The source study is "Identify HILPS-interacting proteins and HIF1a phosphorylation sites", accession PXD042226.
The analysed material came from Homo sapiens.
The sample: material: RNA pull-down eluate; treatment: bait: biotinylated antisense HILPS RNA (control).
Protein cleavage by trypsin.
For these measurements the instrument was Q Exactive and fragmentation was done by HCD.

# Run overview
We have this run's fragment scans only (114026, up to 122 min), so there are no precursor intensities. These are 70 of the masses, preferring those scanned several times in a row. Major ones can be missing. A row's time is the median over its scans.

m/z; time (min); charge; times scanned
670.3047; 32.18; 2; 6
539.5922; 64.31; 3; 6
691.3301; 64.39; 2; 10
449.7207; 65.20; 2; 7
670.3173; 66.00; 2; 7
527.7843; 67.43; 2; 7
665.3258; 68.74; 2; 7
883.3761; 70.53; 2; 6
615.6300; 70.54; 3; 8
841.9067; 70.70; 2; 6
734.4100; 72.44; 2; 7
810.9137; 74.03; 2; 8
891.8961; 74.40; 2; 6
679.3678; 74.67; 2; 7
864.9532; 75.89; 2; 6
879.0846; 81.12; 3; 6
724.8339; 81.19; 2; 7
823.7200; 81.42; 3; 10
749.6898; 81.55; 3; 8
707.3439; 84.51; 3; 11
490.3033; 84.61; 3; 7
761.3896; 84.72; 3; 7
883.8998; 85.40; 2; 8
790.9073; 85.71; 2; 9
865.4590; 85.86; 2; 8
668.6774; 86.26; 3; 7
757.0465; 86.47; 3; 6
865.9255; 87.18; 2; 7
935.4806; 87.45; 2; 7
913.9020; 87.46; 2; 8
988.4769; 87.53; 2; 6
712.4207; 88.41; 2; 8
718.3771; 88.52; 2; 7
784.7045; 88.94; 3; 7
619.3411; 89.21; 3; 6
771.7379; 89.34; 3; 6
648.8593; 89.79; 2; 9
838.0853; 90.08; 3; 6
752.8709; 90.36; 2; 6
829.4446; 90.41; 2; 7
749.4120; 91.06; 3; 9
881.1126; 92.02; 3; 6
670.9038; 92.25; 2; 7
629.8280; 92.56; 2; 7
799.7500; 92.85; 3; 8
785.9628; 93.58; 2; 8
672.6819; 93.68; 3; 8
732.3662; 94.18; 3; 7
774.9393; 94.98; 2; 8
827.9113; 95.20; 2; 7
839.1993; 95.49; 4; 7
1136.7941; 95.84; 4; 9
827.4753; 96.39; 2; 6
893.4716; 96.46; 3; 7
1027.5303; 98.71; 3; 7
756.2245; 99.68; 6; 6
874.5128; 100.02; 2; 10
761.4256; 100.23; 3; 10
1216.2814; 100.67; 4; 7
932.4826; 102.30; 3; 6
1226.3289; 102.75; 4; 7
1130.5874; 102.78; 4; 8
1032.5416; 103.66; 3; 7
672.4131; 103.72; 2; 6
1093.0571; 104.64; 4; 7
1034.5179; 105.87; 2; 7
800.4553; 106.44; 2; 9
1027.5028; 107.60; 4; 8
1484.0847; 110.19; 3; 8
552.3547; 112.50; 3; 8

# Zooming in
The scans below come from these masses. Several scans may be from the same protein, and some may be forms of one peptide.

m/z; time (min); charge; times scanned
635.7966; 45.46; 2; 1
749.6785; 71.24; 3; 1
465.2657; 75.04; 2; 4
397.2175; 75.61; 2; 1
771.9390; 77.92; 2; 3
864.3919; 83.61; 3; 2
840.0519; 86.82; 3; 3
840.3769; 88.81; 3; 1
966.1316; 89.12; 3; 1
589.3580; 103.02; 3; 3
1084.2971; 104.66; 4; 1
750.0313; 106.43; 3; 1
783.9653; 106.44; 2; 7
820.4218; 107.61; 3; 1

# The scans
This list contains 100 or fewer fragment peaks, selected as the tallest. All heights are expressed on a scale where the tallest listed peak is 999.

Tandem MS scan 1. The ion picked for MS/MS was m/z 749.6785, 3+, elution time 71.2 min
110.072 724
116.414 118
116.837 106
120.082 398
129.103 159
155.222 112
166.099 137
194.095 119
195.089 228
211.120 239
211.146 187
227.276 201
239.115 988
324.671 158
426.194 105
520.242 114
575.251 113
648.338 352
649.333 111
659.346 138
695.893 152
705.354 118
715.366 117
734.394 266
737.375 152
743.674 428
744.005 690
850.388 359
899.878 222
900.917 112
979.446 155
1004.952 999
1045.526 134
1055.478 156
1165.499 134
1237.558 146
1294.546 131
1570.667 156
Top hit: HTPLVEFEEE(+57.02)ESDKRESE
Estimated confidence: 65%
Lower-ranked matches: HTPLVEFEEEE(+57.02)SDKRESE, 5%
The peaks do not settle the modification site.
Source protein: Methylcrotonoyl-CoA carboxylase subunit alpha, mitochondrial (MCCC1, Q96RQ3), if the peptide is right
Explained peaks (first sequence):
| m/z | ion |
|---|---|
| 110.07 | immonium H |
| 120.08 | immonium F |
| 211.12 | a2 |
| 211.15 | PL internal |
| 239.12 | b2 |
| 324.67 | y5^2+ |
| 520.24 | y4 |
| 648.34 | y5 |
| 659.35 | b6-H2O |
| 715.37 | PLVEFE internal |
| 743.67 | precursor-H2O^3+ |
| 744.01 | precursor-NH3^3+ |
| 850.39 | y7 |
| 899.88 | y14^2+ |
| 979.45 | y8 |
| 1004.95 | y16^2+ |
| 1055.48 | y17^2+ |
| 1165.50 | y9 |
| 1294.55 | y10 |
| 1570.67 | y12 |

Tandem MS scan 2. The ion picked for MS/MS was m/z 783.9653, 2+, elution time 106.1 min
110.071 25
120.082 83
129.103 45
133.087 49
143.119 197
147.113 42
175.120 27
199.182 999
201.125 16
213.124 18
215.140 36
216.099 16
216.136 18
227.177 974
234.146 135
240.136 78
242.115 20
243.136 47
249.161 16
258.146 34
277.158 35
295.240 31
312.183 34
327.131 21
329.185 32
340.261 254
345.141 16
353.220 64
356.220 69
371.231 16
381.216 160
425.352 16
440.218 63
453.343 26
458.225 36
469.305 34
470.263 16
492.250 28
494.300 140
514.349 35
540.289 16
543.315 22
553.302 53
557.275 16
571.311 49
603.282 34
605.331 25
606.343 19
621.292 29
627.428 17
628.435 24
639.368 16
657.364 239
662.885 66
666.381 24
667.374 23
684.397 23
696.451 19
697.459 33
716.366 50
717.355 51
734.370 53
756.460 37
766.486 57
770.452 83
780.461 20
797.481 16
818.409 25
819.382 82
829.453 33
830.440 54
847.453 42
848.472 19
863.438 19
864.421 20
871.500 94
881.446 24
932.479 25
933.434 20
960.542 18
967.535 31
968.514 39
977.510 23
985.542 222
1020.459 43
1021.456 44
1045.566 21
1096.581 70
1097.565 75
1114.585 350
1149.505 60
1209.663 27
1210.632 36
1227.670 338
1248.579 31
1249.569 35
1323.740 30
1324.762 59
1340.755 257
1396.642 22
Top hit: LIILENTIYLFSK
Estimated confidence: 99%
Source protein: Methylcrotonoyl-CoA carboxylase subunit alpha, mitochondrial (MCCC1, Q96RQ3)
Explained peaks:
| m/z | ion |
|---|---|
| 120.08 | immonium F |
| 129.10 | y1-H2O |
| 147.11 | y1 |
| 199.18 | a2 |
| 215.14 | TI internal |
| 216.10 | NT internal |
| 216.14 | y2-H2O |
| 227.18 | b2 |
| 234.15 | y2 |
| 243.14 | LE internal |
| 249.16 | IY-CO internal |
| 277.16 | IY internal |
| 327.13 | ENT-H2O internal |
| 329.19 | NTI internal |
| 340.26 | b3 |
| 345.14 | ENT internal |
| 356.22 | ILE internal |
| 381.22 | y3 |
| 425.35 | a4 |
| 453.34 | b4 |
| 458.23 | LENT internal |
| 469.31 | IILE internal |
| 470.26 | ILEN internal |
| 492.25 | NTIY internal |
| 494.30 | y4 |
| 605.33 | y10-H2O^2+ |
| 657.36 | y5 |
| 770.45 | y6 |
| 780.46 | b7-NH3 |
| 797.48 | b7 |
| 871.50 | y7 |
| 967.54 | y8-H2O |
| 968.51 | y8-NH3 |
| 985.54 | y8 |
| 1096.58 | y9-H2O |
| 1097.57 | y9-NH3 |
| 1114.59 | y9 |
| 1209.66 | y10-H2O |
| 1210.63 | y10-NH3 |
| 1227.67 | y10 |
| 1323.74 | y11-NH3 |
| 1340.76 | y11 |

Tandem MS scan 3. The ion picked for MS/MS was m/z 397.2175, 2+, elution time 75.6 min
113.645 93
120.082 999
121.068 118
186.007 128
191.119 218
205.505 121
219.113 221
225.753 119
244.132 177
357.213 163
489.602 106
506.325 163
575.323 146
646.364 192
Top hit: FAAFID(-18.01)K
Estimated confidence: 90%
Source protein: Keratin, type II cuticular Hb3 (KRT83, P78385) (or a close relative), a common contaminant
Explained peaks:
| m/z | ion |
|---|---|
| 120.08 | immonium F |
| 191.12 | a2 |
| 219.11 | b2 |
| 244.13 | y2 |
| 357.21 | y3 |
| 575.32 | y5 |
| 646.36 | y6 |

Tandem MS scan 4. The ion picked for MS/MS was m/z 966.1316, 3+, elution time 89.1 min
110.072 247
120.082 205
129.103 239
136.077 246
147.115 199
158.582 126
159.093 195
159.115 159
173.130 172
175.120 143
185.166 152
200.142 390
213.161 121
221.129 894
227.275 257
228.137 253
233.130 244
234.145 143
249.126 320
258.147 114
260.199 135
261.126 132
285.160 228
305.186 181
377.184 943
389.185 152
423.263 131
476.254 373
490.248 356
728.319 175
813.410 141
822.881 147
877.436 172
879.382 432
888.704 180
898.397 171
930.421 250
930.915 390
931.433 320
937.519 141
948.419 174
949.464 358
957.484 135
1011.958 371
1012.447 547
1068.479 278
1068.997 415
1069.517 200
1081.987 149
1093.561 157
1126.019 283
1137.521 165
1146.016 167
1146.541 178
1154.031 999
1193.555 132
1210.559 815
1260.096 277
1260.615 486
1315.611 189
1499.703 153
Top hit: TFQVLGNLYSEGDCTYLKCSVNGVASK
Estimated confidence: 90%
Source protein: Methylcrotonoyl-CoA carboxylase subunit alpha, mitochondrial (MCCC1, Q96RQ3)
Explained peaks:
| m/z | ion |
|---|---|
| 120.08 | immonium F |
| 129.10 | y1-H2O |
| 136.08 | immonium Y |
| 147.12 | y1 |
| 221.13 | a2 |
| 228.14 | GVA internal |
| 234.15 | y2 |
| 249.13 | b2 |
| 258.15 | VAS internal |
| 305.19 | y3 |
| 377.18 | b3 |
| 476.25 | b4 |
| 822.88 | y16^2+ |
| 930.92 | y18^2+ |
| 1012.45 | y19^2+ |
| 1068.48 | b19^2+ |
| 1069.00 | y20^2+ |
| 1126.02 | y21^2+ |
| 1146.02 | y22-NH3^2+ |
| 1260.62 | y24^2+ |
| 1315.61 | y25-H2O^2+ |

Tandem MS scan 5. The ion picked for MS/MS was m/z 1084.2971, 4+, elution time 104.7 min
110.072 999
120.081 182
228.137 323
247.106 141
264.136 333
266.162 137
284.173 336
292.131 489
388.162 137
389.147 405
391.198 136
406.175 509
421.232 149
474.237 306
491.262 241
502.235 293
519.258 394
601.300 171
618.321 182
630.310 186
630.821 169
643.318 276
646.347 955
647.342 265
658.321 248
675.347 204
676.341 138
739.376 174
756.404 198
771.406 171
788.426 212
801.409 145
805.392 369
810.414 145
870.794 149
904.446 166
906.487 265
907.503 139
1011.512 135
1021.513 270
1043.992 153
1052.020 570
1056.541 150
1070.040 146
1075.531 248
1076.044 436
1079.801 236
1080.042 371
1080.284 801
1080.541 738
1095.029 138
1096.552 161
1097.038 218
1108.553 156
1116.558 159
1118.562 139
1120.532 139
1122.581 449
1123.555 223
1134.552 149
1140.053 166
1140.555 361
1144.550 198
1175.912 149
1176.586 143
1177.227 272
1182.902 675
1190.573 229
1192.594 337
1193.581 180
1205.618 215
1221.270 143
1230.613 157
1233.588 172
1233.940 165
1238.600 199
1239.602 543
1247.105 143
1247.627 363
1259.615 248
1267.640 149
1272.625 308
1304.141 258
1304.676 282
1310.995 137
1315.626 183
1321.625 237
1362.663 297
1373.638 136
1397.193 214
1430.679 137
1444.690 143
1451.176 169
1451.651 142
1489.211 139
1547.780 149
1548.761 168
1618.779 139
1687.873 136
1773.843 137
Top hit: QYNIVGLHTNID(-18.01)FLLNLSGHPEFEAGNVHTDFIPQHHK
Estimated confidence: 35%
Source protein: Methylcrotonoyl-CoA carboxylase subunit alpha, mitochondrial (MCCC1, Q96RQ3), if the peptide is right
Explained peaks:
| m/z | ion |
|---|---|
| 110.07 | immonium H |
| 120.08 | immonium F |
| 264.14 | a2 |
| 266.16 | y2-H2O |
| 284.17 | y2 |
| 292.13 | b2 |
| 388.16 | b3-H2O |
| 389.15 | b3-NH3 |
| 391.20 | YNI internal |
| 406.18 | b3 |
| 421.23 | y3 |
| 491.26 | a4 |
| 502.24 | b4-NH3 |
| 519.26 | b4 |
| 601.30 | b5-NH3 |
| 618.32 | b5 |
| 630.31 | y10^2+ |
| 646.35 | y5 |
| 658.32 | b6-NH3 |
| 675.35 | b6 |
| 771.41 | b7-NH3 |
| 788.43 | b7 |
| 906.49 | y7 |
| 1011.51 | y36^4+ |
| 1021.51 | y8 |
| 1052.02 | y18^2+ |
| 1079.80 | precursor-H2O^4+ |
| 1080.04 | precursor-NH3^4+ |
| 1080.28 | precursor-NH3^4+ 13C |
| 1080.54 | precursor-NH3^4+ 13C2 |
| 1120.53 | y19^2+ |
| 1122.58 | y9 |
| 1123.56 | b10-NH3 |
| 1140.05 | y20-H2O^2+ |
| 1140.56 | y20-NH3^2+ |
| 1182.90 | y31^3+ |
| 1192.59 | b32^3+ |
| 1239.60 | y33^3+ |
| 1259.62 | y10 |
| 1272.63 | y34^3+ |
| 1362.66 | y24^2+ |
| 1773.84 | y31^2+ |

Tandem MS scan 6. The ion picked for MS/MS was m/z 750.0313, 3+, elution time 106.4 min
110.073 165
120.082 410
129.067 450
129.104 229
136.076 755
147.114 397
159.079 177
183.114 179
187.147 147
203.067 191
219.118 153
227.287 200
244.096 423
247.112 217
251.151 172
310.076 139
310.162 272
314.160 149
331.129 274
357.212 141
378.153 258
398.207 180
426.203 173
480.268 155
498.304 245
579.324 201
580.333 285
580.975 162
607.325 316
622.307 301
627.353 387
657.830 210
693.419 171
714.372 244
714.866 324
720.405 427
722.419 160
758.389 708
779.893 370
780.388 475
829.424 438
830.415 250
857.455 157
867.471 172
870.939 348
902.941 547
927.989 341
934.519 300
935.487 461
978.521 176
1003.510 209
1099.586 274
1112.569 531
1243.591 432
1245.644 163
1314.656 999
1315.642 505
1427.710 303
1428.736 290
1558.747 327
Top hit: AGDSLM(+15.99)VMIAMK(+226.08)MEHTIK
Estimated confidence: 90%
Source protein: Methylcrotonoyl-CoA carboxylase subunit alpha, mitochondrial (MCCC1, Q96RQ3)
Explained peaks:
| m/z | ion |
|---|---|
| 110.07 | immonium H |
| 129.07 | b2 |
| 129.10 | y1-H2O |
| 147.11 | y1 |
| 203.07 | DS internal |
| 219.12 | M(+15.99)V-CO internal |
| 244.10 | b3 |
| 247.11 | M(+15.99)V internal |
| 331.13 | b4 |
| 378.15 | M(+15.99)VM internal |
| 426.20 | b5-H2O |
| 498.30 | y4 |
| 622.31 | y8^2+ |
| 627.35 | y5 |
| 657.83 | y9^2+ |
| 714.37 | y10^2+ |
| 758.39 | y6 |
| 779.89 | y11^2+ |
| 780.39 | y11^2+ 13C |
| 829.42 | y12^2+ |
| 870.94 | y13-CH4SO^2+ |
| 902.94 | y13^2+ |
| 1112.57 | y7 |
| 1243.59 | y8 |
| 1314.66 | y9 |
| 1427.71 | y10 |
| 1558.75 | y11 |

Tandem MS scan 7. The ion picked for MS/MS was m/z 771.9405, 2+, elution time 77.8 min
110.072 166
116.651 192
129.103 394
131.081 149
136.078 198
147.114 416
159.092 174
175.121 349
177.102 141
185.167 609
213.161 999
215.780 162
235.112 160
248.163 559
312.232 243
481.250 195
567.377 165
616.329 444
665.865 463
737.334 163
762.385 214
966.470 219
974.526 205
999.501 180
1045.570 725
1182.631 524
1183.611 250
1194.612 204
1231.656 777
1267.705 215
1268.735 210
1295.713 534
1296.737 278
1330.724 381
Top hit: LVVWAADRQ(+0.98)AALTK
Estimated confidence: 90%
Source protein: Methylcrotonoyl-CoA carboxylase subunit alpha, mitochondrial (MCCC1, Q96RQ3)
Explained peaks:
| m/z | ion |
|---|---|
| 129.10 | y1-H2O |
| 147.11 | y1 |
| 159.09 | immonium W |
| 185.17 | a2 |
| 213.16 | b2 |
| 248.16 | y2 |
| 312.23 | b3 |
| 616.33 | y11^2+ |
| 665.87 | y12^2+ |
| 974.53 | y9 |
| 1045.57 | y10 |
| 1182.63 | b11 |
| 1231.66 | y11 |
| 1295.71 | b12 |
| 1330.72 | y12 |

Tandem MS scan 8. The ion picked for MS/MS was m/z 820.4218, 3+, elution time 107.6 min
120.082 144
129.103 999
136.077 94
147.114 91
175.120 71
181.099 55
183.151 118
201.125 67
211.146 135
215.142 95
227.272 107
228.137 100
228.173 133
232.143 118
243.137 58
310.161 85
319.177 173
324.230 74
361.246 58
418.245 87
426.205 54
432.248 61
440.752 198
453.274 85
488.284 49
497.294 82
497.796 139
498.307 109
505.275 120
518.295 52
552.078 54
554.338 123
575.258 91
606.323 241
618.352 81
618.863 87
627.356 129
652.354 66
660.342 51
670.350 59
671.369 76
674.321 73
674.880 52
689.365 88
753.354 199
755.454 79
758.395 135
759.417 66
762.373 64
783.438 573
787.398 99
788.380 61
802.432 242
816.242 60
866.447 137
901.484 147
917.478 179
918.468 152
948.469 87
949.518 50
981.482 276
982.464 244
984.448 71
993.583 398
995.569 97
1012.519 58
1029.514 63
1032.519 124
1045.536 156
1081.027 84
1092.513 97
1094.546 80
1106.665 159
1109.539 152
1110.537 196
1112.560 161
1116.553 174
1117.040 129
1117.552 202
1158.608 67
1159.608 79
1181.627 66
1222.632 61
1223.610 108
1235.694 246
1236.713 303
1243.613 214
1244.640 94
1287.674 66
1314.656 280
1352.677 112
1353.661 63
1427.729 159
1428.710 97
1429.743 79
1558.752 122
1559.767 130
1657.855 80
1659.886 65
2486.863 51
Against scan 6, the neutral mass is about 211.17 Da heavier. Recurring here: scan 6's y4, y5, y6, y7, y8, y9, y10 and y11.
Top hit: VKAGDSLMVMIAMK(+226.08)MEHTIK
Estimated confidence: 90%
Source protein: Methylcrotonoyl-CoA carboxylase subunit alpha, mitochondrial (MCCC1, Q96RQ3)
Explained peaks:
| m/z | ion |
|---|---|
| 129.10 | y1-H2O |
| 147.11 | y1 |
| 211.15 | b2-NH3 |
| 228.17 | b2 |
| 361.25 | y3 |
| 498.31 | y4 |
| 627.36 | y5 |
| 670.35 | IAMK(+226.08) internal |
| 671.37 | b7 |
| 758.40 | y6 |
| 787.40 | y19^3+ |
| 802.43 | b8 |
| 901.48 | b9 |
| 981.48 | b16^2+ |
| 1032.52 | b10 |
| 1081.03 | y17^2+ |
| 1094.55 | y7-H2O |
| 1112.56 | y7 |
| 1116.55 | y18^2+ |
| 1243.61 | y8 |
| 1314.66 | y9 |
| 1427.73 | y10 |
| 1558.75 | y11 |
| 1559.77 | y11 13C |
| 1657.86 | y12 |

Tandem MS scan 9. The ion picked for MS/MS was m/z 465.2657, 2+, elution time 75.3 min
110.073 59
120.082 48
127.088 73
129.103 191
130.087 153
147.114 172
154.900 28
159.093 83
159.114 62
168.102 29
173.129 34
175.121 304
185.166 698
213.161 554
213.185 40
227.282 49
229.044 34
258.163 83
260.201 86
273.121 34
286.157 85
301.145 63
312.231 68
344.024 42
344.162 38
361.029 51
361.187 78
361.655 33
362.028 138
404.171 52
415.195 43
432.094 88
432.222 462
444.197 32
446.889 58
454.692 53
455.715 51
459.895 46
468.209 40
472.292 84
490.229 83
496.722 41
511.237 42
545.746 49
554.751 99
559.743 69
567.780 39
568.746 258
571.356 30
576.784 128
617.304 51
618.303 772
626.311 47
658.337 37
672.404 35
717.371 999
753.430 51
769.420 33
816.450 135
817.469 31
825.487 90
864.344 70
Relative to scan 7, this peptide measures about 613.35 Da lighter. The peaks in common include scan 7's b2 and b3. Moved by the same mass: that scan's y10 to 432.22 (y4 here), y11 to 618.30 (y5 here), y12 to 717.37 (y6 here).
Top hit: LVVWAADR
Estimated confidence: 99%
Source protein: Methylcrotonoyl-CoA carboxylase subunit alpha, mitochondrial (MCCC1, Q96RQ3)
Explained peaks:
| m/z | ion |
|---|---|
| 159.09 | immonium W |
| 175.12 | y1 |
| 185.17 | a2 |
| 213.16 | b2 |
| 258.16 | VW-CO internal |
| 273.12 | y2-NH3 |
| 286.16 | VW internal |
| 301.15 | y5-NH3^2+ |
| 312.23 | b3 |
| 344.16 | y3-NH3 |
| 361.19 | y3 |
| 415.20 | y4-NH3 |
| 432.22 | y4 |
| 618.30 | y5 |
| 717.37 | y6 |
| 816.45 | y7 |

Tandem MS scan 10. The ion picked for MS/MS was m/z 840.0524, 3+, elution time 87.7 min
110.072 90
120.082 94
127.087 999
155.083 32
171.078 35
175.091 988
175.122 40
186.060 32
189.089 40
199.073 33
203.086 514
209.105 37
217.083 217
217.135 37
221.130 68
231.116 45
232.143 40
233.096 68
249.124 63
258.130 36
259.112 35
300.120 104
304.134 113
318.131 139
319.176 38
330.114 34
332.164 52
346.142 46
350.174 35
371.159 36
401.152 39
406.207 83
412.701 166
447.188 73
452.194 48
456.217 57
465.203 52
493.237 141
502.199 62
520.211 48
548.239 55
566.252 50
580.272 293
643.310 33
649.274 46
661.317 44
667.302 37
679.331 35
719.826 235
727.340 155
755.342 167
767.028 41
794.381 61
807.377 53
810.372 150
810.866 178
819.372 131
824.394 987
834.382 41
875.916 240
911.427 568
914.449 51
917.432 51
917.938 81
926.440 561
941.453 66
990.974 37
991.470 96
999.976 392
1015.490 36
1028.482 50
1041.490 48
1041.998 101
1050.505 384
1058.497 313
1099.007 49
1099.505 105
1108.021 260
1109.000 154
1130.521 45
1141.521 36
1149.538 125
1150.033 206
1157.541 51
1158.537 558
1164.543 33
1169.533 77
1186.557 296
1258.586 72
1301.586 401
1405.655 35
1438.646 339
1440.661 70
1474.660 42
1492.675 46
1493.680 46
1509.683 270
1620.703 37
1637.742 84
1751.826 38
Top hit: AMTDTFTLQAHDQFSPFSSSSGR
Estimated confidence: 99%
Source protein: Methylcrotonoyl-CoA carboxylase subunit alpha, mitochondrial (MCCC1, Q96RQ3)
Explained peaks:
| m/z | ion |
|---|---|
| 110.07 | immonium H |
| 120.08 | immonium F |
| 175.09 | a2 |
| 175.12 | y1 |
| 189.09 | TD-CO internal |
| 199.07 | TD-H2O internal |
| 203.09 | b2 |
| 209.11 | AH internal |
| 217.08 | TD internal |
| 221.13 | TF-CO internal |
| 231.12 | TF-H2O internal |
| 232.14 | y2 |
| 233.10 | MT internal |
| 249.12 | TF internal |
| 300.12 | TDT-H2O internal |
| 304.13 | b3 |
| 318.13 | TDT internal |
| 319.18 | y3 |
| 332.16 | FSP internal |
| 350.17 | TFT internal |
| 401.15 | b4-H2O |
| 406.21 | y4 |
| 412.70 | y8^2+ |
| 452.19 | QAHD internal |
| 456.22 | y9^2+ |
| 465.20 | TDTF internal |
| 493.24 | y5 |
| 502.20 | b5-H2O |
| 520.21 | b5 |
| 580.27 | y6 |
| 649.27 | b6-H2O |
| 719.83 | y13^2+ |
| 727.34 | y7 |
| 755.34 | y14^2+ |
| 810.37 | y15-H2O^2+ |
| 810.87 | y15-NH3^2+ |
| 819.37 | y15^2+ |
| 824.39 | y8 |
| 834.38 | precursor-NH3^3+ |
| 875.92 | y16^2+ |
| 911.43 | y9 |
| 917.43 | y17-H2O^2+ |
| 917.94 | y17-H2O^2+ 13C |
| 926.44 | y17^2+ |
| 990.97 | y18-H2O^2+ |
| 991.47 | b9-H2O |
| 999.98 | y18^2+ |
| 1041.49 | y19-H2O^2+ |
| 1042.00 | y19-H2O^2+ 13C |
| 1050.51 | y19^2+ |
| 1058.50 | y10 |
| 1099.01 | y20-H2O^2+ |
| 1099.51 | y20-NH3^2+ |
| 1108.02 | y20^2+ |
| 1149.54 | y21-H2O^2+ |
| 1150.03 | y21-NH3^2+ |
| 1158.54 | y21^2+ |
| 1169.53 | y11-NH3 |
| 1186.56 | y11 |
| 1301.59 | y12 |
| 1438.65 | y13 |
| 1509.68 | y14 |
| 1620.70 | y15-NH3 |
| 1637.74 | y15 |

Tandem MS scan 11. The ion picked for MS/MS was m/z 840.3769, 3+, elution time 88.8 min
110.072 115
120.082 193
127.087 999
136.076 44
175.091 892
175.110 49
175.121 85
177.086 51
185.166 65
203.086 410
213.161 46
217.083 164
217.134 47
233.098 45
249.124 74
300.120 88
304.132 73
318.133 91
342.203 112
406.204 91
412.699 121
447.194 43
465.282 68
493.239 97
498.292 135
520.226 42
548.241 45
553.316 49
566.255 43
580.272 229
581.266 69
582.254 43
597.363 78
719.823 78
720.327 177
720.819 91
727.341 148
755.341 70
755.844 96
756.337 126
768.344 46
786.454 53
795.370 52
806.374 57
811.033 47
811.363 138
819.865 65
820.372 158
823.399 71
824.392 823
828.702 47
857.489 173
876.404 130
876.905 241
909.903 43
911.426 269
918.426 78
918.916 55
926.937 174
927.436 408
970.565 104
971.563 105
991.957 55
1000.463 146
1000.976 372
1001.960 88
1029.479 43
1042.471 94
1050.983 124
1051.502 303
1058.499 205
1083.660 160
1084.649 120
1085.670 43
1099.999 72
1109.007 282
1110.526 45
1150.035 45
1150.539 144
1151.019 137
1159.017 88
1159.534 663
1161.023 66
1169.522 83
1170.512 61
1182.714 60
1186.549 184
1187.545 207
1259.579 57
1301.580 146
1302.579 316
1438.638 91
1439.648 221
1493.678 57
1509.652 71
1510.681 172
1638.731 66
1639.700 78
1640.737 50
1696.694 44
Compared with scan 10, this peptide measures about 0.97 Da heavier. Shared peaks include scan 10's y9, y10, y11, y12, y13, y13^2+, y14 and y14^2+. Moved by the same mass, divided by the ion's charge: scan 10's y15 to 1638.73, y15^2+ to 819.87, y16^2+ to 876.40, y17^2+ to 926.94, y18^2+ to 1000.46.
Top hit: AMTDTFTLQ(+0.98)AHDQFSPFSSSSGR
Estimated confidence: 98%
Source protein: Methylcrotonoyl-CoA carboxylase subunit alpha, mitochondrial (MCCC1, Q96RQ3)
Explained peaks:
| m/z | ion |
|---|---|
| 110.07 | immonium H |
| 120.08 | immonium F |
| 175.09 | a2 |
| 175.12 | y1 |
| 203.09 | b2 |
| 217.08 | TD internal |
| 233.10 | MT internal |
| 249.12 | TF internal |
| 300.12 | TDT-H2O internal |
| 304.13 | b3 |
| 318.13 | TDT internal |
| 406.20 | y4 |
| 412.70 | y8^2+ |
| 493.24 | y5 |
| 580.27 | y6 |
| 719.82 | y13^2+ |
| 727.34 | y7 |
| 755.34 | y14^2+ |
| 755.84 | y14^2+ 13C |
| 806.37 | y8-H2O |
| 811.36 | y15-NH3^2+ |
| 819.87 | y15^2+ |
| 824.39 | y8 |
| 876.40 | y16^2+ |
| 876.91 | y16^2+ 13C |
| 911.43 | y9 |
| 918.43 | y17-NH3^2+ |
| 926.94 | y17^2+ |
| 991.96 | y18-NH3^2+ |
| 1000.46 | y18^2+ |
| 1042.47 | y19-NH3^2+ |
| 1050.98 | y19^2+ |
| 1058.50 | y10 |
| 1100.00 | y20-NH3^2+ |
| 1150.04 | y21-H2O^2+ |
| 1159.02 | y21^2+ |
| 1169.52 | y11-NH3 |
| 1186.55 | y11 |
| 1187.55 | y11 13C |
| 1301.58 | y12 |
| 1438.64 | y13 |
| 1509.65 | y14 |
| 1638.73 | y15 |

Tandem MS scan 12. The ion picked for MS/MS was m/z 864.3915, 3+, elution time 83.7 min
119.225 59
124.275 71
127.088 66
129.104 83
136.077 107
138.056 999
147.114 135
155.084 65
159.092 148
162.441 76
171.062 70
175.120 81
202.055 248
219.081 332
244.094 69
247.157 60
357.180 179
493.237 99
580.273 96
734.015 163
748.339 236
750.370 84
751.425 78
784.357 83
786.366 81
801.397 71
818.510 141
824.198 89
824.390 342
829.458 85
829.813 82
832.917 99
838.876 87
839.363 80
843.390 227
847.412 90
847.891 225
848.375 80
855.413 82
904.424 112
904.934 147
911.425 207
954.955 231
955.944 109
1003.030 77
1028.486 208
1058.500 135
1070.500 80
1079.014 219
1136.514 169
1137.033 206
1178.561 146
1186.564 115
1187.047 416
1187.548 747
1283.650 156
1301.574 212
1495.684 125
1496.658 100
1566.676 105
Against scan 10, the neutral mass is about 73.02 Da heavier. Shared peaks include that scan's y1, y5, y6, y8, y9, y10, y11 and y12.
Top hit: AM(+15.99)TDTFTLQAH(+57.02)DQFSPFSSSSGR
Estimated confidence: 85%
Source protein: Methylcrotonoyl-CoA carboxylase subunit alpha, mitochondrial (MCCC1, Q96RQ3)
Explained peaks:
| m/z | ion |
|---|---|
| 155.08 | b2-CH4SO |
| 175.12 | y1 |
| 219.08 | b2 |
| 244.09 | DQ internal |
| 493.24 | y5 |
| 580.27 | y6 |
| 748.34 | y13^2+ |
| 824.39 | y8 |
| 838.88 | y15-H2O^2+ |
| 839.36 | y15-NH3^2+ |
| 847.89 | y15^2+ |
| 904.42 | y16^2+ |
| 904.93 | y16^2+ 13C |
| 911.43 | y9 |
| 954.96 | y17^2+ |
| 1028.49 | y18^2+ |
| 1058.50 | y10 |
| 1070.50 | y19-NH3^2+ |
| 1079.01 | y19^2+ |
| 1136.51 | y20^2+ |
| 1186.56 | y11 |
| 1187.05 | y21^2+ |
| 1187.55 | y21^2+ 13C |
| 1301.57 | y12 |
| 1495.68 | y13 |
| 1566.68 | y14 |

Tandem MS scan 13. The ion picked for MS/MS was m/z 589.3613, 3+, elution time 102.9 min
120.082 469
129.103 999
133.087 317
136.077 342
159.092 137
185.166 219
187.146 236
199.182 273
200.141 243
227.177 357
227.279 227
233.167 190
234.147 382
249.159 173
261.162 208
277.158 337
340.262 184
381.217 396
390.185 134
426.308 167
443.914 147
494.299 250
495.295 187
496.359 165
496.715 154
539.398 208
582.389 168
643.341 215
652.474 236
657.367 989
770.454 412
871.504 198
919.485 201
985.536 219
Relative to scan 2, this peptide measures about 199.15 Da heavier. Recurring here: that scan's y2, y3, y4, y5, y6, y7 and y8. Moved by the same mass: scan 2's b3 to 539.40 (b5 here), b4 to 652.47 (b6 here).
Top hit: AKLIILENTIYLFSK
Estimated confidence: 90%
Source protein: Methylcrotonoyl-CoA carboxylase subunit alpha, mitochondrial (MCCC1, Q96RQ3)
Explained peaks:
| m/z | ion |
|---|---|
| 120.08 | immonium F |
| 129.10 | y1-H2O |
| 136.08 | immonium Y |
| 199.18 | LI-CO internal |
| 200.14 | b2 |
| 227.18 | LI internal |
| 233.17 | LF-CO internal |
| 234.15 | y2 |
| 261.16 | LF internal |
| 277.16 | IY internal |
| 340.26 | LII internal |
| 381.22 | y3 |
| 426.31 | b4 |
| 494.30 | y4 |
| 539.40 | b5 |
| 652.47 | b6 |
| 657.37 | y5 |
| 770.45 | y6 |
| 871.50 | y7 |
| 985.54 | y8 |

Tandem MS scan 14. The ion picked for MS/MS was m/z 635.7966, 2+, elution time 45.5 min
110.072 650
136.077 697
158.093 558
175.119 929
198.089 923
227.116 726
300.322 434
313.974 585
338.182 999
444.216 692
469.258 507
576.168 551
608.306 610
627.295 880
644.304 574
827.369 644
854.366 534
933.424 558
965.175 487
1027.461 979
Top hit: SRAEAESW(+15.99)YR
Estimated confidence: 70%
Source protein: Keratin, type II cuticular Hb3 (KRT83, P78385) (or a close relative), a common contaminant, if the peptide is right
Explained peaks:
| m/z | ion |
|---|---|
| 136.08 | immonium Y |
| 158.09 | y1-NH3 |
| 175.12 | y1 |
| 227.12 | b2-NH3 |
| 338.18 | y2 |
| 444.22 | b4 |
| 627.30 | y4 |
| 644.30 | b6 |
| 827.37 | y6 |
| 933.42 | b8 |
| 1027.46 | y8 |

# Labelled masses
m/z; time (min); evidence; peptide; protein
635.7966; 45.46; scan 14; SRAEAESW(+15.99)YR (uncertain); KRT83 (or a close relative), a contaminant, if the peptide is right
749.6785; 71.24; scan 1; HTPLVEFEEE(+57.02)ESDKRESE (uncertain); MCCC1, if the peptide is right
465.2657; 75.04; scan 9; LVVWAADR; MCCC1
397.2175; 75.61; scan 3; FAAFID(-18.01)K; KRT83 (or a close relative), a contaminant
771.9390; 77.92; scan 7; LVVWAADRQ(+0.98)AALTK; MCCC1
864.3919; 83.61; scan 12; AM(+15.99)TDTFTLQAH(+57.02)DQFSPFSSSSGR; MCCC1
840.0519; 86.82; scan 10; AMTDTFTLQAHDQFSPFSSSSGR; MCCC1
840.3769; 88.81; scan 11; AMTDTFTLQ(+0.98)AHDQFSPFSSSSGR; MCCC1
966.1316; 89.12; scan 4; TFQVLGNLYSEGDCTYLKCSVNGVASK; MCCC1
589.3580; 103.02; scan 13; AKLIILENTIYLFSK; MCCC1
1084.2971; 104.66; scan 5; QYNIVGLHTNID(-18.01)FLLNLSGHPEFEAGNVHTDFIPQHHK (only a guess); MCCC1, if the peptide is right
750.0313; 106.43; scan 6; AGDSLM(+15.99)VMIAMK(+226.08)MEHTIK; MCCC1
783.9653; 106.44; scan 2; LIILENTIYLFSK; MCCC1
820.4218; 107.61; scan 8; VKAGDSLMVMIAMK(+226.08)MEHTIK; MCCC1

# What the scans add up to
- Scans 2, 4, 6, 7, 8, 9, 10, 11, 12 and 13: 8 peptides of Methylcrotonoyl-CoA carboxylase subunit alpha, mitochondrial (MCCC1, Q96RQ3). These scans cover residues 437-450, 521-543, 582-623 and 668-687 of its 725 residues. Scans 1 and 5 may belong here too.